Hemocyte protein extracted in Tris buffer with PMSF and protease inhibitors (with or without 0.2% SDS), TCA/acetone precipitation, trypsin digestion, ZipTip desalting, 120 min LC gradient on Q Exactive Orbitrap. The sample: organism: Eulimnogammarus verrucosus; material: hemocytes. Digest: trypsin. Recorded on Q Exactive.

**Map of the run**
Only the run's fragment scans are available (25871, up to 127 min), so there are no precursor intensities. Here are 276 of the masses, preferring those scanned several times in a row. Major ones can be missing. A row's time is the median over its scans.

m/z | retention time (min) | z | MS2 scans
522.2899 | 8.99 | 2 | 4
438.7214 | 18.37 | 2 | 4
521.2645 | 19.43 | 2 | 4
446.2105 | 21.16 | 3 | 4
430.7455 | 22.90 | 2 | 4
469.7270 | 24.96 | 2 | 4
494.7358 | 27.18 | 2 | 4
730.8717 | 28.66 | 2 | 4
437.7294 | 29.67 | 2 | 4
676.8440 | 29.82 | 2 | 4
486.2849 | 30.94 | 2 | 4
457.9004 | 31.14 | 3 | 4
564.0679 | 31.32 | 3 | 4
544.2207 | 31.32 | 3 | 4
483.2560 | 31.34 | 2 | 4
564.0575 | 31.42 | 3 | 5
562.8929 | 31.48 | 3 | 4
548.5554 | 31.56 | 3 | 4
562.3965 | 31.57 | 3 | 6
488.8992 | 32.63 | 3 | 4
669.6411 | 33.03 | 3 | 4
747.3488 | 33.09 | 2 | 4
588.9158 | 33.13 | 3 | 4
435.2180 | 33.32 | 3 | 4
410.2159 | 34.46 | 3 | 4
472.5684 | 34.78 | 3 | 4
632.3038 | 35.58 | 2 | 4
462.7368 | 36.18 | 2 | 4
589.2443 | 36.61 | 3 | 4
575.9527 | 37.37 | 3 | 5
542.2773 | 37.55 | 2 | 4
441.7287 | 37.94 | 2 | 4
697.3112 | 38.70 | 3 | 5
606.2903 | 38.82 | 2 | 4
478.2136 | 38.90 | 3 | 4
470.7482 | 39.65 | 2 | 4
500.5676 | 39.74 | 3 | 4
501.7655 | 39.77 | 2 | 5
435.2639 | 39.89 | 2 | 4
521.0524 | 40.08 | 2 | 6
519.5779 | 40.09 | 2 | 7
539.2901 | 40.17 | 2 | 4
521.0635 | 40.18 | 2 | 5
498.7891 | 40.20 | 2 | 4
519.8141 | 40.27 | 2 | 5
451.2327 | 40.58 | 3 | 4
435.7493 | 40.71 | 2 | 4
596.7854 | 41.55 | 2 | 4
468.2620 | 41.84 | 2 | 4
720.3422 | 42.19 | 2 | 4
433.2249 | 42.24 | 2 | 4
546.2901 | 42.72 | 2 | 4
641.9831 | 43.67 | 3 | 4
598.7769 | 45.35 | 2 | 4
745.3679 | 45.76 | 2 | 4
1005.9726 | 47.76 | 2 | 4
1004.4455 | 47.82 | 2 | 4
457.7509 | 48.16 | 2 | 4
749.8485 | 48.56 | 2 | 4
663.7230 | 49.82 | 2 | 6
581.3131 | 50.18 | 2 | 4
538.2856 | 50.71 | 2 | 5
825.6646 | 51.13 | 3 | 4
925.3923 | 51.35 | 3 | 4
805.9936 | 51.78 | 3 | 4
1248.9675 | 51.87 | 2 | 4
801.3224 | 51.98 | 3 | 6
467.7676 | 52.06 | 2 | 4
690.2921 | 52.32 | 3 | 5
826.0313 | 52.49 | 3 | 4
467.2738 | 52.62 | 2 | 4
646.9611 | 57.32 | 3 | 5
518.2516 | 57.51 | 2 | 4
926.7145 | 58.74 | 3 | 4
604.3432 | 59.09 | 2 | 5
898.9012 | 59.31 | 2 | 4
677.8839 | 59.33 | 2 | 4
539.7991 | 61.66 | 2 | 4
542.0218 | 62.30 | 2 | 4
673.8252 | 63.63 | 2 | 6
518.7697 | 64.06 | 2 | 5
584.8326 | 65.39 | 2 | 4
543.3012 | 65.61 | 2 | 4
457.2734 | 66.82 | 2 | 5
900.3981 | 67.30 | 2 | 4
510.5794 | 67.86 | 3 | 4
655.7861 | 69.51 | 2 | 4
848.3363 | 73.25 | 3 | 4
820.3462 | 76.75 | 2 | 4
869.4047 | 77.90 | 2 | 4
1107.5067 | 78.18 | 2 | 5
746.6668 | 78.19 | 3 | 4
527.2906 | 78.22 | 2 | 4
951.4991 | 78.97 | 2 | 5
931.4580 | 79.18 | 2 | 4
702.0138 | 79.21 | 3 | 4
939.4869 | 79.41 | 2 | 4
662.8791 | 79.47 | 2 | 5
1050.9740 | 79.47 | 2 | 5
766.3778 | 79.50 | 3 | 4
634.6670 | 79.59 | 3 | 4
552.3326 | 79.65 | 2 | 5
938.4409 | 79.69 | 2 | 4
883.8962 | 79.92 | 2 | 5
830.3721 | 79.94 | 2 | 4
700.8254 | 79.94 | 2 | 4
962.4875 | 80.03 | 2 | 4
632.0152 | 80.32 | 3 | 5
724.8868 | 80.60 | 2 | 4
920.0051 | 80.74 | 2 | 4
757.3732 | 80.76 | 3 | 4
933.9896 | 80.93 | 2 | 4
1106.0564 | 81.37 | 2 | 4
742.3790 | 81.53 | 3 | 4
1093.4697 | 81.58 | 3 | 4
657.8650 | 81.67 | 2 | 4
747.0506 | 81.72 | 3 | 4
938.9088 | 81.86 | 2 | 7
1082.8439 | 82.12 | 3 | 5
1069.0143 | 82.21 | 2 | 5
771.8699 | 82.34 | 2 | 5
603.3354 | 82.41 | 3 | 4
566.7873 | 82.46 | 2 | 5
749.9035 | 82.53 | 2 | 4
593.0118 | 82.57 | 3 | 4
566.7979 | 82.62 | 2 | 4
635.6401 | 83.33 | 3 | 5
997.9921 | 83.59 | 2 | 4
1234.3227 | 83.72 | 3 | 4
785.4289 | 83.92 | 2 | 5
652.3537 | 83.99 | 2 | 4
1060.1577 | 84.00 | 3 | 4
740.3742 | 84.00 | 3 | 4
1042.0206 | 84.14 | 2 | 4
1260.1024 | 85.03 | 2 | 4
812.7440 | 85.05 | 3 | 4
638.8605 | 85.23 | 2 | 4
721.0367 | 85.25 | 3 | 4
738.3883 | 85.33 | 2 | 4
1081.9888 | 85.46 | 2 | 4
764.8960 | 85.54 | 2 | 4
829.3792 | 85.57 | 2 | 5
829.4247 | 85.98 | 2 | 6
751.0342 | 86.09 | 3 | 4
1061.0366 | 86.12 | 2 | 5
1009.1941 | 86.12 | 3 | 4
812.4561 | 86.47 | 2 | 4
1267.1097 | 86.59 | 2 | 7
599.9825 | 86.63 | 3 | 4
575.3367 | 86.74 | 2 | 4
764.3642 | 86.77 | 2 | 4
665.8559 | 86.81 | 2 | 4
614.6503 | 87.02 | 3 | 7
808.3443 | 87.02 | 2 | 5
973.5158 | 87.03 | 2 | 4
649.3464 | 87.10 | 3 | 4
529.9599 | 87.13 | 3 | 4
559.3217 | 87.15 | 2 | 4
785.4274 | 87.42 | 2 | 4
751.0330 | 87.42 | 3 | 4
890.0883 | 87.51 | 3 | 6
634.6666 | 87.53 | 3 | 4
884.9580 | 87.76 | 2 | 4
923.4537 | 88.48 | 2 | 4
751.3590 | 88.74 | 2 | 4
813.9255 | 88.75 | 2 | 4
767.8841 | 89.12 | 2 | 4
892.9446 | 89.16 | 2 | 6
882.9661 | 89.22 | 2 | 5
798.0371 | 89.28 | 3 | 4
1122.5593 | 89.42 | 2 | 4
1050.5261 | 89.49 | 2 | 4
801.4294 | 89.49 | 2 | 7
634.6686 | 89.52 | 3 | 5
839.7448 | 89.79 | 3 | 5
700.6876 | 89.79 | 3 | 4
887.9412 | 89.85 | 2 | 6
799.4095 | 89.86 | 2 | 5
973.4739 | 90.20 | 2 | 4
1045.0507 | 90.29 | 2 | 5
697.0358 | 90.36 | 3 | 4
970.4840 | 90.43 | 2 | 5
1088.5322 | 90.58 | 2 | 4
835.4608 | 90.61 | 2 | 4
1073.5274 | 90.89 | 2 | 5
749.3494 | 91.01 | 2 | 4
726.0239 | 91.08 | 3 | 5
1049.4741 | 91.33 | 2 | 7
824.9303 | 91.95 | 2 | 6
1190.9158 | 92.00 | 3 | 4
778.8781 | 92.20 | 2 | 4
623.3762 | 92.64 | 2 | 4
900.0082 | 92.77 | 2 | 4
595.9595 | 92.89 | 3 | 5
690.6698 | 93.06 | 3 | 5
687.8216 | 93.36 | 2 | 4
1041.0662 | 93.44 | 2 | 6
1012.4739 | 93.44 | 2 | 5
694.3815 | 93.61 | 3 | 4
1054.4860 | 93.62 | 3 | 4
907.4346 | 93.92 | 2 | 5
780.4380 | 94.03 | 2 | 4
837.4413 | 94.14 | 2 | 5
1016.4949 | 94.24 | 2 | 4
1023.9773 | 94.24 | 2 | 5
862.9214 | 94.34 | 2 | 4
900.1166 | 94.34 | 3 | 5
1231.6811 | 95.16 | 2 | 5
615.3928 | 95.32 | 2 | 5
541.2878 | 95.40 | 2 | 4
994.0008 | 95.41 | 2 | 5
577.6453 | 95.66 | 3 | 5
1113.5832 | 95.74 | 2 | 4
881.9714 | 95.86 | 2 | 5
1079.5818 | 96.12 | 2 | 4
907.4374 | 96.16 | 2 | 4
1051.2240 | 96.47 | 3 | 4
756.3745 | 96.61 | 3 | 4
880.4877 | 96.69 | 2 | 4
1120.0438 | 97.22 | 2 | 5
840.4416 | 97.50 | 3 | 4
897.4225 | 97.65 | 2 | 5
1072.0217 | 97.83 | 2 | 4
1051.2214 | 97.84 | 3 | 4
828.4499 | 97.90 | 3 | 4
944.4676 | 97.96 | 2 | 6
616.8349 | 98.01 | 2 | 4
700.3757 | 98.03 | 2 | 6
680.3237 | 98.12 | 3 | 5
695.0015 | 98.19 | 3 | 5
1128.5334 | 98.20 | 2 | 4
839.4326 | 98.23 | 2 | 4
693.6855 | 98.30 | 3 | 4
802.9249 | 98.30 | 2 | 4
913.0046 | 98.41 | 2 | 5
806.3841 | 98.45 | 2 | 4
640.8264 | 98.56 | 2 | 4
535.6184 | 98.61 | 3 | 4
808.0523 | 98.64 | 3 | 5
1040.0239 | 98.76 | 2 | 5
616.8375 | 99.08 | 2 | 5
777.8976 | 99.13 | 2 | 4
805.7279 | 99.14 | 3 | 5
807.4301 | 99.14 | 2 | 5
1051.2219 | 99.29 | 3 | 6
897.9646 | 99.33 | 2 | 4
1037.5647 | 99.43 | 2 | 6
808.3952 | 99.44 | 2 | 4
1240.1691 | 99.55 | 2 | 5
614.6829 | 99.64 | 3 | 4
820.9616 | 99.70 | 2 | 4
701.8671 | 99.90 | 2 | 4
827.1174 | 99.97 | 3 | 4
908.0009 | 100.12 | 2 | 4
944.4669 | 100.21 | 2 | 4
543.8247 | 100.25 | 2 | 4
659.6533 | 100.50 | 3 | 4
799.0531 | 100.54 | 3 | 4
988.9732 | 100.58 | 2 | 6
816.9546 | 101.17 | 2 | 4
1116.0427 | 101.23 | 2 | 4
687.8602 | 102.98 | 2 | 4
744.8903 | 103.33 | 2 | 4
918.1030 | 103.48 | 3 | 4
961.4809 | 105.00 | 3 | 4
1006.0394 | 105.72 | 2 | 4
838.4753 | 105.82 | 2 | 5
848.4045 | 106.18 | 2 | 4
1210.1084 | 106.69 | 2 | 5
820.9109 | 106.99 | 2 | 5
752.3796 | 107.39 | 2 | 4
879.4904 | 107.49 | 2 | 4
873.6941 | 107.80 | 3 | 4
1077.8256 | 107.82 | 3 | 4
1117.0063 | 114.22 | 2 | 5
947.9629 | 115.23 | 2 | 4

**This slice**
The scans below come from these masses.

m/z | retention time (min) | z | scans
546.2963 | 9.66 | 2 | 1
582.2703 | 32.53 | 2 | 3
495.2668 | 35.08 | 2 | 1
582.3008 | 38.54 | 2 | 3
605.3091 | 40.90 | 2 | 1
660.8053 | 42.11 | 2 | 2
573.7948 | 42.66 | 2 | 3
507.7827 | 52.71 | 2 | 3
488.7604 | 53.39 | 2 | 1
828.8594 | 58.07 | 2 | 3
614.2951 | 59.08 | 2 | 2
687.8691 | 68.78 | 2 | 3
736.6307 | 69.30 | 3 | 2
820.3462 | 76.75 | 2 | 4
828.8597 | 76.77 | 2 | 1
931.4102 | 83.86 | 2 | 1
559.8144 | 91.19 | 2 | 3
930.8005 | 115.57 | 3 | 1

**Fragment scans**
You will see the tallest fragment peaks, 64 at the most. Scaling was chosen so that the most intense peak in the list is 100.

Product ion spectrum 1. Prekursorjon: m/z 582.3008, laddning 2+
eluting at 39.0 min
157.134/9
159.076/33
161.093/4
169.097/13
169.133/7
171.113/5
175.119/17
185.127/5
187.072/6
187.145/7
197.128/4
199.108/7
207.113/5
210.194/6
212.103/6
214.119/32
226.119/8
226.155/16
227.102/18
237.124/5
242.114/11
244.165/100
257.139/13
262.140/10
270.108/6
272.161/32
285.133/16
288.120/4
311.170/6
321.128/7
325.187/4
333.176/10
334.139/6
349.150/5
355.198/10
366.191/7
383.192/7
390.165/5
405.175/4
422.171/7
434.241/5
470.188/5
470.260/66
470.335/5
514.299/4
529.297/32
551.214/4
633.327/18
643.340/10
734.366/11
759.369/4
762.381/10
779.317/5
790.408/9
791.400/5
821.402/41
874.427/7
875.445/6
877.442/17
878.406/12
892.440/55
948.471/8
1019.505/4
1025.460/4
Leading candidate: TGIASTYPEPK - confident, 99%
Peak labels:
157.134  int(IA-CO)
159.076  b(2)
171.113  int(GI)
185.127  int(IA)
199.108  int(PE-CO)
226.155  y(2)-H2O
227.102  int(PE)
244.165  y(2)
272.161  b(3)
325.187  b(4)-H2O
355.198  y(3)-H2O
390.165  int(YPE)
470.260  y(4)
633.327  y(5)
734.366  y(6)
791.400  b(8)
821.402  y(7)
874.427  y(8)-H2O
892.440  y(8)

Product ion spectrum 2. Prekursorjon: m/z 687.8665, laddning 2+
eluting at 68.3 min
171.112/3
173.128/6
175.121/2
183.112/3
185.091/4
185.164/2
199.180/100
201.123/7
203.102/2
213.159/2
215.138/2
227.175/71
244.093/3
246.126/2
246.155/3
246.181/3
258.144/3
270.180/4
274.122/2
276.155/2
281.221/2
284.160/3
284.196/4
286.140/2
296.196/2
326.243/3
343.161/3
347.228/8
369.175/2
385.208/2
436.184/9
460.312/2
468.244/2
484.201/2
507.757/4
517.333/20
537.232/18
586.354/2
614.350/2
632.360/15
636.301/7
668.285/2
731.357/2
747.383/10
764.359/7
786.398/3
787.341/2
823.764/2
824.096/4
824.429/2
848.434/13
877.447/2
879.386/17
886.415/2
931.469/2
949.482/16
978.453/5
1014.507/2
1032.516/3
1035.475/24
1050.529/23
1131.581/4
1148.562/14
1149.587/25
Leading candidate: LLLGVDQVTC(cam)EK - confident, 99%
Peak labels:
171.112  int(LG)
173.128  int(VT-CO)
183.112  int(VT-H2O)
199.180  a(2)
201.123  int(VT)
227.175  b(2)
244.093  int(DQ)
258.144  y(2)-H2O
270.180  int(LGV)
276.155  y(2)
284.196  int(LLG)
343.161  int(VDQ)
385.208  int(LGVD)
436.184  y(3)
537.232  y(4)
636.301  y(5)
764.359  y(6)
879.386  y(7)
978.453  y(8)
1035.475  y(9)
1148.562  y(10)

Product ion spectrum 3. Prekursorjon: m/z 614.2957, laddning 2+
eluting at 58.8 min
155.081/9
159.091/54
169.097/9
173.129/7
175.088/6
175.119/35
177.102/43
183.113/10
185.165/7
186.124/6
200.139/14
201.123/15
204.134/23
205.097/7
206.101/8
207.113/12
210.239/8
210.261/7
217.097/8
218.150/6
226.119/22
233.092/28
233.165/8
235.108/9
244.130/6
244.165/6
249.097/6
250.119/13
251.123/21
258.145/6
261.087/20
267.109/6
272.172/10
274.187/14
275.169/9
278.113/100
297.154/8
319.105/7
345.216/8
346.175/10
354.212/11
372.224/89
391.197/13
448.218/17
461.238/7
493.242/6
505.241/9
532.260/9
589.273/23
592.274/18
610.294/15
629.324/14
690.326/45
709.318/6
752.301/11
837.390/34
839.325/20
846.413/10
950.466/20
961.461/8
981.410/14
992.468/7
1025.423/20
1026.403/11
Leading candidate: YNLFTGC(cam)PGAK - confident, 99%
Peak labels:
155.081  int(PG)
200.139  y(2)-H2O
201.123  y(2)-NH3
218.150  y(2)
226.119  int(PGA)
250.119  a(2)
258.145  y(3)-NH3
261.087  b(2)-NH3
275.169  y(3)
278.113  b(2)
319.105  int(TGC(cam))
354.212  y(4)-H2O
372.224  y(4)
391.197  b(3)
532.260  y(5)
589.273  y(6)
690.326  y(7)
837.390  y(8)
839.325  b(7)-NH3
950.466  y(9)

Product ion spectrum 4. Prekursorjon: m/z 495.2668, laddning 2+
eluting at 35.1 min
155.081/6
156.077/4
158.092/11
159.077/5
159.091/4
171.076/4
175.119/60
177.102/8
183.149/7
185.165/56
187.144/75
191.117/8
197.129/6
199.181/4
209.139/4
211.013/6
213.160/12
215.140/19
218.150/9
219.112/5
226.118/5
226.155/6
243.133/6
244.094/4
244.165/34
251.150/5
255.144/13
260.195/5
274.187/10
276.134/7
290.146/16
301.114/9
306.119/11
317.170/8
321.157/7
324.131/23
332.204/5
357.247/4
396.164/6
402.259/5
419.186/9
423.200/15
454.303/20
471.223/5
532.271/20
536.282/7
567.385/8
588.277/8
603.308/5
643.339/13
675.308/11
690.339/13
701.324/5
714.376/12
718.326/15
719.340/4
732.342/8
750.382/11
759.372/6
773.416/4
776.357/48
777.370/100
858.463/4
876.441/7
Leading candidate: IVSSALDER - fairly confident, 95%
Peak labels:
158.092  y(1)-NH3
175.119  y(1)
185.165  a(2)
213.160  b(2)
419.186  y(3)
532.271  y(4)
603.308  y(5)
690.339  y(6)
777.370  y(7)
876.441  y(8)

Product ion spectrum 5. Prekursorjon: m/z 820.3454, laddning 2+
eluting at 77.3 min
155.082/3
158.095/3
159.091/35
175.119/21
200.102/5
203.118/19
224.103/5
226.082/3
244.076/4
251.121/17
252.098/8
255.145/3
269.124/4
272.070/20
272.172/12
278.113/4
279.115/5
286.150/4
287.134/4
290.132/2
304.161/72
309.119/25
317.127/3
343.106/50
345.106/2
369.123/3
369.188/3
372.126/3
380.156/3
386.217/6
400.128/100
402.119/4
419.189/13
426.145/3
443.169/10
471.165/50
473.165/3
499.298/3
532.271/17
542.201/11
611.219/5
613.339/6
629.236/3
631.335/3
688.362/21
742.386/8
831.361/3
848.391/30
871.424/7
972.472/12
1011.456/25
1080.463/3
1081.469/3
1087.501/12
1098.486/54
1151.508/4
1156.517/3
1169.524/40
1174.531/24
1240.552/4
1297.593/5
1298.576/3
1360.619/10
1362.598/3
Leading candidate: (pyro)-QC(cam)AGAASYC(cam)GVLDER - confident, 99%
Peak labels:
158.095  y(1)-NH3
175.119  y(1)
200.102  int(AGA)
244.076  a(2)
272.070  b(2)
286.150  y(2)-H2O
287.134  y(2)-NH3
304.161  y(2)
317.127  int(C(cam)GV)
343.106  b(3)
400.128  b(4)
419.189  y(3)
443.169  a(5)
471.165  b(5)
532.271  y(4)
542.201  b(6)
611.219  b(7)-H2O
629.236  b(7)
631.335  y(5)
688.362  y(6)
831.361  y(7)-NH3
848.391  y(7)
1011.456  y(8)
1081.469  y(9)-NH3
1098.486  y(9)
1151.508  y(10)-H2O
1169.524  y(10)
1240.552  y(11)
1297.593  y(12)

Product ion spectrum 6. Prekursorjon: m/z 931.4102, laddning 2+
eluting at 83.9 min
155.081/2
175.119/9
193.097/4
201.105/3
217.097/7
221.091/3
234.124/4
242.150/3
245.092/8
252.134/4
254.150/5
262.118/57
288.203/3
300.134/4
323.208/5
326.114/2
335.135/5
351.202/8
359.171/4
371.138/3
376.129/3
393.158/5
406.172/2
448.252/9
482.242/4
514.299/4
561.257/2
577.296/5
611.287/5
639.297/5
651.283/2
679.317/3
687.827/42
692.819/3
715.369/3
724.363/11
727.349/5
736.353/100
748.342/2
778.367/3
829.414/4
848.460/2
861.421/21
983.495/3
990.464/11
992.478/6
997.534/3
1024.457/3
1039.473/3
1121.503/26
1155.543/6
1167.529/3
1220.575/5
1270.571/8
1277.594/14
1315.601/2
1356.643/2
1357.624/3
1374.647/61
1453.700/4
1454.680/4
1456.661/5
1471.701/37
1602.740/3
Leading candidate: GYNAWDYYNSNPELR - fairly confident, 90%
Peak labels:
175.119  y(1)
193.097  a(2)
221.091  b(2)
288.203  y(2)
335.135  b(3)
406.172  b(4)
514.299  y(4)
715.369  y(6)
829.414  y(7)
992.478  y(8)
1155.543  y(9)
1270.571  y(10)
1456.661  y(11)

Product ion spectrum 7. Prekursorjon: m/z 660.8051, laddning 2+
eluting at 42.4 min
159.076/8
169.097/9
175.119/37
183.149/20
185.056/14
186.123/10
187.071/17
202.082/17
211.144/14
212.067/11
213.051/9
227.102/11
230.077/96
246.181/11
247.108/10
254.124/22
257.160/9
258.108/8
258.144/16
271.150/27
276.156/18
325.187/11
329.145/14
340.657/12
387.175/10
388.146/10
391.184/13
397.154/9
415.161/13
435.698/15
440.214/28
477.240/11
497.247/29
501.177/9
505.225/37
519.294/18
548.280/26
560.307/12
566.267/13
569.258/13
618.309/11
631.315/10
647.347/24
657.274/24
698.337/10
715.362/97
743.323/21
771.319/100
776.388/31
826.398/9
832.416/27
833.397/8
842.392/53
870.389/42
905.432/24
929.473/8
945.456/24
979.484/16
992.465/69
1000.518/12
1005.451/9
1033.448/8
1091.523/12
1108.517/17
Leading candidate: DNVSEEVANSTR - confident, 99%
Peak labels:
175.119  y(1)
202.082  a(2)
212.067  b(2)-H2O
213.051  b(2)-NH3
230.077  b(2)
329.145  b(3)
477.240  y(4)
548.280  y(5)
647.347  y(6)
776.388  y(7)
905.432  y(8)
992.465  y(9)
1091.523  y(10)

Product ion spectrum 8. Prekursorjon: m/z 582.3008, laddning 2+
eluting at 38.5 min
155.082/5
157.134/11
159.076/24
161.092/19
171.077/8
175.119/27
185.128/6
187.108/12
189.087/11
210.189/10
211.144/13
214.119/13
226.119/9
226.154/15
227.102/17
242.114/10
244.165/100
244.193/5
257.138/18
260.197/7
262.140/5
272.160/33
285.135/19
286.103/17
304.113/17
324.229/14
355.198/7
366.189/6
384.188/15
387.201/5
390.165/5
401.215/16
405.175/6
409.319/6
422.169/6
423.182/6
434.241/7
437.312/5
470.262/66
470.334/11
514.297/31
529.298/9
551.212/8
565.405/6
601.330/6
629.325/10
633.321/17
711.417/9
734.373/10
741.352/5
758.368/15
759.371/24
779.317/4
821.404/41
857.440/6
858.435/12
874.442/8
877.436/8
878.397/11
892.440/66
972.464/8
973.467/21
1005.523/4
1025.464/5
Same precursor as scan 1. The peaks in common include scan 1's b(2), b(3), y(2), y(4), y(5), y(6), y(7) and y(8).
Leading candidate: TGIASTYPEPK - confident, 99%
Peak labels:
159.076  b(2)
226.154  y(2)-H2O
244.165  y(2)
272.160  b(3)
355.198  y(3)-H2O
390.165  int(YPE)
470.262  y(4)
633.321  y(5)
734.373  y(6)
821.404  y(7)
892.440  y(8)
1005.523  y(9)

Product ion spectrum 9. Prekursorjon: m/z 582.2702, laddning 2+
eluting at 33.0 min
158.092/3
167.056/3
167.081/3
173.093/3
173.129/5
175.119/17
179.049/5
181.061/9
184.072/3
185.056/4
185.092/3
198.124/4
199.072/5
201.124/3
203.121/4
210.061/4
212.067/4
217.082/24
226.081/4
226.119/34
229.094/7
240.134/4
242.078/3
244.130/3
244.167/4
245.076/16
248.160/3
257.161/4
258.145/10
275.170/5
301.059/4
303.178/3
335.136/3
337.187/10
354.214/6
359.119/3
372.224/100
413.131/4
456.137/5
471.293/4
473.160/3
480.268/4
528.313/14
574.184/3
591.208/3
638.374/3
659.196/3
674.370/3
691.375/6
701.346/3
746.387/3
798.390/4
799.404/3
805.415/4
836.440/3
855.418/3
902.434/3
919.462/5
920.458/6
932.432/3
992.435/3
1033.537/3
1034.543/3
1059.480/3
Leading candidate: DENNYGVPQK - confident, 99%
Peak labels:
198.124  int(PQ-CO)
217.082  a(2)
226.119  int(PQ)
229.094  int(NN)
245.076  b(2)
257.161  y(2)-H2O
258.145  y(2)-NH3
275.170  y(2)
335.136  int(NYG)
354.214  y(3)-H2O
359.119  b(3)
372.224  y(3)
456.137  b(4)-NH3
471.293  y(4)
473.160  b(4)
528.313  y(5)
691.375  y(6)
805.415  y(7)
902.434  y(8)-NH3
919.462  y(8)

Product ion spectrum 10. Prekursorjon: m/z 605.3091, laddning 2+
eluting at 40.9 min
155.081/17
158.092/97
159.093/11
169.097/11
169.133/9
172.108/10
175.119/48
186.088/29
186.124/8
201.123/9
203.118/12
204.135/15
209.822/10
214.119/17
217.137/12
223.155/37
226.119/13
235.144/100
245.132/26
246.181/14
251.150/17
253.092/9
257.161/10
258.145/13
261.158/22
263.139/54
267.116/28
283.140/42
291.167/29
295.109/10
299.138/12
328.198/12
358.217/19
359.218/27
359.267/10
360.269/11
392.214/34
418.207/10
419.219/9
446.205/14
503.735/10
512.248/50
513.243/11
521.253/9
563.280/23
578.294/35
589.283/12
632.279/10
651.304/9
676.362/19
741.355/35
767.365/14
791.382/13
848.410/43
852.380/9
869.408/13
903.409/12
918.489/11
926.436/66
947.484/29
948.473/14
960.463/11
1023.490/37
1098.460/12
Leading candidate: VYVGDLGSSANK - confident, 99%
Peak labels:
235.144  a(2)
245.132  b(2)-H2O
258.145  int(LGS)
261.158  y(2)
263.139  b(2)
419.219  y(4)
563.280  y(6)
676.362  y(7)
791.382  b(8)
848.410  y(9)
947.484  y(10)

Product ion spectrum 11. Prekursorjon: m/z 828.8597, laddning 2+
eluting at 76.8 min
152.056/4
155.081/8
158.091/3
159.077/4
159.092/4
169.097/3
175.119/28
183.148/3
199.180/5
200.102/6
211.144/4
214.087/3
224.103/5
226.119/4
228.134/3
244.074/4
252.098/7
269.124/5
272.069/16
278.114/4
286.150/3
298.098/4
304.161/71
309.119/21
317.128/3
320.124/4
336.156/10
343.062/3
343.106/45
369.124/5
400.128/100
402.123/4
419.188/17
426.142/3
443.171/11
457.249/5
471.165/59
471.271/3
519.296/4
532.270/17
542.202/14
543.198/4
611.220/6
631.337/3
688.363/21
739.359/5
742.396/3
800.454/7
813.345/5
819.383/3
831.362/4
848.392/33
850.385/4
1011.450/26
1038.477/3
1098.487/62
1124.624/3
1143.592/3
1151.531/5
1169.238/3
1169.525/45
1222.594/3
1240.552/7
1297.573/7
Compared with scan 5, the neutral mass is about 17.03 Da heavier. Recurring here: scan 5's y(5), y(6), y(7), y(8), y(9), y(10), y(11) and y(12).
Leading candidate: QC(cam)AGAASYC(cam)GVLDER - confident, 99%
Peak labels:
158.091  y(1)-NH3
159.077  int(AS)
175.119  y(1)
200.102  int(AGA)
272.069  b(2)-NH3
286.150  y(2)-H2O
304.161  y(2)
317.128  int(C(cam)GV)
343.106  b(3)-NH3
400.128  b(4)-NH3
419.188  y(3)
471.165  b(5)-NH3
532.270  y(4)
542.202  b(6)-NH3
631.337  y(5)
688.363  y(6)
831.362  y(7)-NH3
848.392  y(7)
1011.450  y(8)
1098.487  y(9)
1169.525  y(10)
1240.552  y(11)
1297.573  y(12)

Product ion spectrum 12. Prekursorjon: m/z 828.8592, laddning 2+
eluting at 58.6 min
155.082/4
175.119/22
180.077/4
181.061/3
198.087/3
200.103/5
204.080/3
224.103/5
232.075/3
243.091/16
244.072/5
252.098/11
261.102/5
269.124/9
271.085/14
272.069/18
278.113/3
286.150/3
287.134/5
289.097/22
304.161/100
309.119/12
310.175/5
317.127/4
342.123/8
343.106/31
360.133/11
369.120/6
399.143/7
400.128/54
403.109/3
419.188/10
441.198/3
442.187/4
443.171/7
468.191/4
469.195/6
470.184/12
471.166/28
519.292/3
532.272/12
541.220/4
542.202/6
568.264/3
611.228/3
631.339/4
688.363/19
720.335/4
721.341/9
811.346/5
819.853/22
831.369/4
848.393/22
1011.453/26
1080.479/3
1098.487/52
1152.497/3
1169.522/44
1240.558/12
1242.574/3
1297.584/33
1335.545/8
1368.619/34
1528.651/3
Same precursor as scan 11, but 18 min earlier. The peaks in common include that scan's y(5), y(6), y(7), y(8), y(9), y(10), y(11) and y(12).
Leading candidate: QC(cam)AGAASYC(cam)GVLDER - confident, 99%
Peak labels:
175.119  y(1)
200.103  int(AGA)
204.080  int(C(cam)A-CO)
232.075  int(C(cam)A)
261.102  a(2)
271.085  b(2)-H2O
272.069  b(2)-NH3
286.150  y(2)-H2O
287.134  y(2)-NH3
289.097  b(2)
304.161  y(2)
317.127  int(C(cam)GV)
342.123  b(3)-H2O
343.106  b(3)-NH3
360.133  b(3)
399.143  b(4)-H2O
400.128  b(4)-NH3
419.188  y(3)
470.184  b(5)-H2O
471.166  b(5)-NH3
532.272  y(4)
541.220  b(6)-H2O
542.202  b(6)-NH3
631.339  y(5)
688.363  y(6)
819.853  precursor-H2O^2
831.369  y(7)-NH3
848.393  y(7)
1011.453  y(8)
1080.479  y(9)-H2O
1098.487  y(9)
1152.497  y(10)-NH3
1169.522  y(10)
1240.558  y(11)
1297.584  y(12)
1335.545  b(13)-H2O
1368.619  y(13)
1528.651  y(14)

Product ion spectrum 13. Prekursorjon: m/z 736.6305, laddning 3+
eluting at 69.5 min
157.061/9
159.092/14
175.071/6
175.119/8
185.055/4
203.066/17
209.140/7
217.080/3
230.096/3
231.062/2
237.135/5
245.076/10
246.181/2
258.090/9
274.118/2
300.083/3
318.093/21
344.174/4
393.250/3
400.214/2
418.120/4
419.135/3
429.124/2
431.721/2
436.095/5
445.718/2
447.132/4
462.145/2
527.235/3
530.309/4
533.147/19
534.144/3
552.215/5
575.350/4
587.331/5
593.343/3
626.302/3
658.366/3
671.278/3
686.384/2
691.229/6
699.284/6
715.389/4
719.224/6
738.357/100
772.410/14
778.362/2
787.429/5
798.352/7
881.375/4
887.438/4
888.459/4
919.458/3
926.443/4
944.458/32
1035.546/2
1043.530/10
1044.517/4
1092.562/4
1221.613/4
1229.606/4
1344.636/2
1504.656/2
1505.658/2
Leading candidate: unknown

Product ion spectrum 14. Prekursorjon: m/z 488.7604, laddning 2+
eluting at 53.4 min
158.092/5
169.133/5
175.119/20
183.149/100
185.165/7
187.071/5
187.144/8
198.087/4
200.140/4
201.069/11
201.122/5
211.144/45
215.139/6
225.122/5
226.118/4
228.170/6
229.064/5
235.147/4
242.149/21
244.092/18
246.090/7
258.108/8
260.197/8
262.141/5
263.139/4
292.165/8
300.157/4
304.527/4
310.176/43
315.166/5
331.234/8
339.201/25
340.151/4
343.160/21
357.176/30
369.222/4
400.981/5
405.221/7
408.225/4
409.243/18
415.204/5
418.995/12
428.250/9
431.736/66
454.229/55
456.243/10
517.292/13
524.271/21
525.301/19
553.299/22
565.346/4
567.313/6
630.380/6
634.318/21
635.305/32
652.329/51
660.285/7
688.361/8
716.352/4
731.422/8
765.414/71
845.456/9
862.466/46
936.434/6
Leading candidate: MNTLADALK - fairly confident, 90%
Peak labels:
229.064  b(2)-NH3
246.090  b(2)
260.197  y(2)
331.234  y(3)
428.250  y(4)-H2O
517.292  y(5)
630.380  y(6)
731.422  y(7)

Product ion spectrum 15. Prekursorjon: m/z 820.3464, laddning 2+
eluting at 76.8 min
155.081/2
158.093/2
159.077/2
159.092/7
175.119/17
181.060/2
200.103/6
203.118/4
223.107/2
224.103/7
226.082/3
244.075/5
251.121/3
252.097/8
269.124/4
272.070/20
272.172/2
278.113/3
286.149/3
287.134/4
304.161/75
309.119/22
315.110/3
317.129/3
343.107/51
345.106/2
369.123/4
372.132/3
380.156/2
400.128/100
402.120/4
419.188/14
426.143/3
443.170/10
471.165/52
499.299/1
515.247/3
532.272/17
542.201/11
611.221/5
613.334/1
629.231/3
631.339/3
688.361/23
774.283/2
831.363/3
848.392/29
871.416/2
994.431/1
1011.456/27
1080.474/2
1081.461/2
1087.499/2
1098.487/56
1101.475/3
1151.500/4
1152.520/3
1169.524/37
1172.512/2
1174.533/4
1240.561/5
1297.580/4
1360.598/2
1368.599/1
Same precursor as scan 5. The peaks in common include scan 5's y(5), y(6), y(7), y(8), y(9), y(10), y(11) and y(12).
Leading candidate: (pyro)-QC(cam)AGAASYC(cam)GVLDER - confident, 99%
Peak labels:
158.093  y(1)-NH3
159.077  int(AS)
175.119  y(1)
200.103  int(AGA)
244.075  a(2)
272.070  b(2)
286.149  y(2)-H2O
287.134  y(2)-NH3
304.161  y(2)
315.110  a(3)
317.129  int(C(cam)GV)
343.107  b(3)
372.132  a(4)
400.128  b(4)
419.188  y(3)
443.170  a(5)
471.165  b(5)
515.247  y(4)-NH3
532.272  y(4)
542.201  b(6)
611.221  b(7)-H2O
613.334  y(5)-H2O
629.231  b(7)
631.339  y(5)
688.361  y(6)
774.283  b(8)-H2O
831.363  y(7)-NH3
848.392  y(7)
994.431  y(8)-NH3
1011.456  y(8)
1080.474  y(9)-H2O
1081.461  y(9)-NH3
1098.487  y(9)
1169.524  y(10)
1240.561  y(11)
1297.580  y(12)

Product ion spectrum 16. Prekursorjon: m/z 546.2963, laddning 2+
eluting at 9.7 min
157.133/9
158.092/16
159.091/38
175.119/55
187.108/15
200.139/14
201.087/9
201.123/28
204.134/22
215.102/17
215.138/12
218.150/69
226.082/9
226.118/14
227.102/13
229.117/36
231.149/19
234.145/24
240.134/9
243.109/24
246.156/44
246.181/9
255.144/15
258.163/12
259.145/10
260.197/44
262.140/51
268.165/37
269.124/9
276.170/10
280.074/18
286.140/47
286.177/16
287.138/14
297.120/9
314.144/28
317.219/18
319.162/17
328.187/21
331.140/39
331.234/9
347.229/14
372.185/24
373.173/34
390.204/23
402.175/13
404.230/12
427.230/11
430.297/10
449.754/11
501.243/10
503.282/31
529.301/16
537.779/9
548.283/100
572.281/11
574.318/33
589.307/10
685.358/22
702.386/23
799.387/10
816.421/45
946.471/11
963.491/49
Leading candidate: KFNQALQDK - confident, 99%
Peak labels:
258.163  b(2)-H2O
259.145  b(2)-NH3
262.140  y(2)
276.170  b(2)
314.144  int(NQA)
372.185  y(3)-H2O
373.173  y(3)-NH3
390.204  y(3)
427.230  int(NQAL)
501.243  b(4)-NH3
503.282  y(4)
537.779  precursor-NH3^2
572.281  b(5)-NH3
574.318  y(5)
589.307  b(5)
685.358  b(6)-NH3
702.386  b(6)
799.387  y(7)-NH3
816.421  y(7)
946.471  y(8)-NH3
963.491  y(8)

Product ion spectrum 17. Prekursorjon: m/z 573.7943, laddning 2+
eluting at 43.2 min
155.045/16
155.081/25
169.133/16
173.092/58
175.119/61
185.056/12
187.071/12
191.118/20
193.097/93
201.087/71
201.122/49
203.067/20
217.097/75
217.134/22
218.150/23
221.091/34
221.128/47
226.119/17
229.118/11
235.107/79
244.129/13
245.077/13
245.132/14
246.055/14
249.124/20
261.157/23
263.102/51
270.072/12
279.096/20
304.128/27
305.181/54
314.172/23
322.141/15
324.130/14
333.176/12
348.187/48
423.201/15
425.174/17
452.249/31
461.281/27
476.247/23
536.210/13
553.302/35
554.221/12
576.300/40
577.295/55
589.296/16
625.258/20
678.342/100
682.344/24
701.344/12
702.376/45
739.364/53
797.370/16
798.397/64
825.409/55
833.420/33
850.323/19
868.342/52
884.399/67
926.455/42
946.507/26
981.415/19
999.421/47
Leading candidate: AELMLQQADK - fairly confident, 90%
Peak labels:
173.092  a(2)
201.087  b(2)
244.129  y(2)-H2O
314.172  b(3)
333.176  y(3)
589.296  y(5)
702.376  y(6)
833.420  y(7)
946.507  y(8)

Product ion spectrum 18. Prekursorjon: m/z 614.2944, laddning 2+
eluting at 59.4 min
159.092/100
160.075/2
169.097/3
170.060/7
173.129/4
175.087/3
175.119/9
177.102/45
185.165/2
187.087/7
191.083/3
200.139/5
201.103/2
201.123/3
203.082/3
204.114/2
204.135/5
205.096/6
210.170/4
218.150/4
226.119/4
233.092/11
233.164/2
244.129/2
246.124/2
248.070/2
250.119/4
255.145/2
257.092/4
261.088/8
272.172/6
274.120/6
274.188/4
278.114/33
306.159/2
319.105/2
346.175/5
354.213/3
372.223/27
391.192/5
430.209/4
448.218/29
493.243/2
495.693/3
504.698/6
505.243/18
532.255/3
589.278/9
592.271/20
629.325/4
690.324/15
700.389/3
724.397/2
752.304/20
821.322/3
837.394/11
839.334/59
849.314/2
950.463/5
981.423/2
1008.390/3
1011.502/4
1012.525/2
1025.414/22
The same precursor as scan 3. Shared peaks include that scan's b(3), y(2), y(4), y(5), y(6), y(7), y(8) and y(9).
Leading candidate: YNLFTGC(cam)PGAK - confident, 99%
Peak labels:
200.139  y(2)-H2O
201.123  y(2)-NH3
218.150  y(2)
226.119  int(PGA)
250.119  a(2)
261.088  b(2)-NH3
278.114  b(2)
319.105  int(TGC(cam))
354.213  y(4)-H2O
372.223  y(4)
391.192  b(3)
532.255  y(5)
589.278  y(6)
690.324  y(7)
837.394  y(8)
839.334  b(7)-NH3
950.463  y(9)

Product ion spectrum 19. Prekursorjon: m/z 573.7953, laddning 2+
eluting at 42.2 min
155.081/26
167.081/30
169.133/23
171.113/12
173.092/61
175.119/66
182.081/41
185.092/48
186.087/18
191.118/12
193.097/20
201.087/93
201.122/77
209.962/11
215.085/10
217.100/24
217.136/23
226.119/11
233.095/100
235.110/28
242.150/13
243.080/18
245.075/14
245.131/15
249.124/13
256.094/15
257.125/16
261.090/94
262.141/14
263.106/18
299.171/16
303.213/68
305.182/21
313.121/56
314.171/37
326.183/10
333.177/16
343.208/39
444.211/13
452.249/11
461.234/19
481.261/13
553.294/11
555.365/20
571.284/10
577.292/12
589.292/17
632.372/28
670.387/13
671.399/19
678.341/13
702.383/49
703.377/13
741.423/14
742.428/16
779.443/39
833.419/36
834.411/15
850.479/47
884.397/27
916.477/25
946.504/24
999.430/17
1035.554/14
Same precursor as scan 17. Recurring here: that scan's b(2), b(3), y(3), y(5), y(6), y(7) and y(8).
Leading candidate: AELMLQQADK - confident, 99%
Peak labels:
173.092  a(2)
201.087  b(2)
262.141  y(2)
314.171  b(3)
333.177  y(3)
444.211  y(4)-NH3
461.234  y(4)
571.284  y(5)-H2O
589.292  y(5)
702.383  y(6)
833.419  y(7)
946.504  y(8)

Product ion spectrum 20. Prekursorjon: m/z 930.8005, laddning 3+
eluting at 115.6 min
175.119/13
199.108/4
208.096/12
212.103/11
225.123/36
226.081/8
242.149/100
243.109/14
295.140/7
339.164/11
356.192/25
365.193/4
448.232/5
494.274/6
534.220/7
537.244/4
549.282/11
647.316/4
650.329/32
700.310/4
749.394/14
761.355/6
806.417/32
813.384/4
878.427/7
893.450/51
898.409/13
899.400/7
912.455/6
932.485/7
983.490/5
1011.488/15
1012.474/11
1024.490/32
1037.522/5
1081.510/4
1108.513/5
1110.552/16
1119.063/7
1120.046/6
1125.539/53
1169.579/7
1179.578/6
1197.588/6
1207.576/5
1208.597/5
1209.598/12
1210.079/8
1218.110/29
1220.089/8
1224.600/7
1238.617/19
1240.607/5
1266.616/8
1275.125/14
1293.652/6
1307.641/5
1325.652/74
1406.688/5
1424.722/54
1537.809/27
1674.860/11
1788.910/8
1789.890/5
Leading candidate: LQNPTYGDLNHLVSLTMSGVTTC(cam)LR - confident, 99%
Peak labels:
175.119  y(1)
199.108  int(PT)
212.103  int(NP)
225.123  b(2)-NH3
242.149  b(2)
243.109  int(QN)
339.164  b(3)-NH3
356.192  b(3)
365.193  int(LNH)
448.232  y(3)
534.220  int(PTYGD)
549.282  y(4)
650.329  y(5)
749.394  y(6)
806.417  y(7)
893.450  y(8)
1024.490  y(9)
1037.522  y(19)^2
1108.513  y(10)-NH3
1119.063  y(20)^2
1125.539  y(10)
1169.579  y(21)^2
1209.598  y(22)-NH3^2
1218.110  y(22)^2
1238.617  y(11)
1266.616  y(23)-NH3^2
1275.125  y(23)^2
1307.641  y(12)-H2O
1325.652  y(12)
1424.722  y(13)
1537.809  y(14)
1674.860  y(15)
1788.910  y(16)

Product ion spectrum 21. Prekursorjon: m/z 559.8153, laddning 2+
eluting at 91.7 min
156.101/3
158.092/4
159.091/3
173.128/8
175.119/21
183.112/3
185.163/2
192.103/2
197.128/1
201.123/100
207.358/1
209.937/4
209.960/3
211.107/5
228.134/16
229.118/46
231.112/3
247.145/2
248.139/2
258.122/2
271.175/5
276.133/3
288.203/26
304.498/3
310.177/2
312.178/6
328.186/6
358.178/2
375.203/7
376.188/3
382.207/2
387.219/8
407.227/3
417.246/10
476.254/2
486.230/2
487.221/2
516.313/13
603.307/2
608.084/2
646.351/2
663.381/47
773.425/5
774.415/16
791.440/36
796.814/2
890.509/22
Leading candidate: DIVQFVELR - confident, 99%
Peak labels:
158.092  y(1)-NH3
175.119  y(1)
201.123  a(2)
211.107  b(2)-H2O
228.134  int(VQ)
229.118  b(2)
247.145  int(FV)
248.139  int(QF-CO)
271.175  y(2)-NH3
276.133  int(QF)
288.203  y(2)
310.177  b(3)-H2O
328.186  b(3)
358.178  int(FVE-H2O)
375.203  int(VQF)
376.188  int(FVE)
387.219  y(6)-H2O^2
417.246  y(3)
516.313  y(4)
603.307  b(5)
646.351  y(5)-NH3
663.381  y(5)
773.425  y(6)-H2O
774.415  y(6)-NH3
791.440  y(6)
890.509  y(7)

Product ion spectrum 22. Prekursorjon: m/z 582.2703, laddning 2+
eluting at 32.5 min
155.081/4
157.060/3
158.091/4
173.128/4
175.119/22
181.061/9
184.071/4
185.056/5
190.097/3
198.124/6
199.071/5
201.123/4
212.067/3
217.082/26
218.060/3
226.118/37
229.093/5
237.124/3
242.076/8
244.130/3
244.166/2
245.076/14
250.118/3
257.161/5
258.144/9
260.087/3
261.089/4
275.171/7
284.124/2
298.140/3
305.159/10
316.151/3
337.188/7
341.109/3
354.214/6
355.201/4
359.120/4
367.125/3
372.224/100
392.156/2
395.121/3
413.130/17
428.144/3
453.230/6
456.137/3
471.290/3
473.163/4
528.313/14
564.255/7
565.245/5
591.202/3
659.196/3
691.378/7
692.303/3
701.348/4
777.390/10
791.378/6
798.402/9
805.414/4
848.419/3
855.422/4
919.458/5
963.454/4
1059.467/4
Same precursor as scan 9. The peaks in common include that scan's b(4), y(2), y(3), y(4), y(5), y(6), y(7) and y(8).
Leading candidate: DENNYGVPQK - confident, 99%
Peak labels:
198.124  int(PQ-CO)
217.082  a(2)
226.118  int(PQ)
229.093  int(NN)
245.076  b(2)
257.161  y(2)-H2O
258.144  y(2)-NH3
275.171  y(2)
341.109  b(3)-H2O
354.214  y(3)-H2O
355.201  y(3)-NH3
359.120  b(3)
372.224  y(3)
392.156  int(NNY)
456.137  b(4)-NH3
471.290  y(4)
473.163  b(4)
528.313  y(5)
691.378  y(6)
805.414  y(7)
919.458  y(8)

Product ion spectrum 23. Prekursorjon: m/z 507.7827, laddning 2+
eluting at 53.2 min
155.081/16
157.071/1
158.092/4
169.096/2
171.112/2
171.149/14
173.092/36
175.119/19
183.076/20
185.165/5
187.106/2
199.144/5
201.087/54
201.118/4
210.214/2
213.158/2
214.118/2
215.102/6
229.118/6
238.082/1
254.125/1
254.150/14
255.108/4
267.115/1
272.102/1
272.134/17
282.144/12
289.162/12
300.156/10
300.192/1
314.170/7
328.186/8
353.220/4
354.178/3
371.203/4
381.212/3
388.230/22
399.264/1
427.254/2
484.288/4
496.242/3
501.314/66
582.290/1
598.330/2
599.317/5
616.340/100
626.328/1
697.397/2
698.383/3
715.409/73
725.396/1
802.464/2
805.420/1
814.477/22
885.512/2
Leading candidate: AEIAELVNR - confident, 98%
Peak labels:
158.092  y(1)-NH3
173.092  a(2)
175.119  y(1)
183.076  b(2)-H2O
185.165  int(LV-CO)
201.087  b(2)
213.158  int(LV)
214.118  int(VN)
272.134  y(2)-NH3
289.162  y(2)
314.170  b(3)
371.203  y(3)-NH3
388.230  y(3)
427.254  int(IAEL)
484.288  y(4)-NH3
496.242  b(5)-H2O
501.314  y(4)
814.477  y(7)

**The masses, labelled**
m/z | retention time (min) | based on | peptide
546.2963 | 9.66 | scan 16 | KFNQALQDK
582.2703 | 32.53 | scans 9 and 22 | DENNYGVPQK
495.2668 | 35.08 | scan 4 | IVSSALDER
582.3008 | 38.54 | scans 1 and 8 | TGIASTYPEPK
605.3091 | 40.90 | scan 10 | VYVGDLGSSANK
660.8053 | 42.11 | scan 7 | DNVSEEVANSTR
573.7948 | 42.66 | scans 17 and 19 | AELMLQQADK
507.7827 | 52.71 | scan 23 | AEIAELVNR
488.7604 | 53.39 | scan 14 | MNTLADALK
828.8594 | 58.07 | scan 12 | QC(cam)AGAASYC(cam)GVLDER
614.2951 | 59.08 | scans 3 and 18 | YNLFTGC(cam)PGAK
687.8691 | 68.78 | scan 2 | LLLGVDQVTC(cam)EK
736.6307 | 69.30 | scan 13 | unknown
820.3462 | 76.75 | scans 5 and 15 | (pyro)-QC(cam)AGAASYC(cam)GVLDER
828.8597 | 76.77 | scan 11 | QC(cam)AGAASYC(cam)GVLDER
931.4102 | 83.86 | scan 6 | GYNAWDYYNSNPELR
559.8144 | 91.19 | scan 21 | DIVQFVELR
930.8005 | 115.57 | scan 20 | LQNPTYGDLNHLVSLTMSGVTTC(cam)LR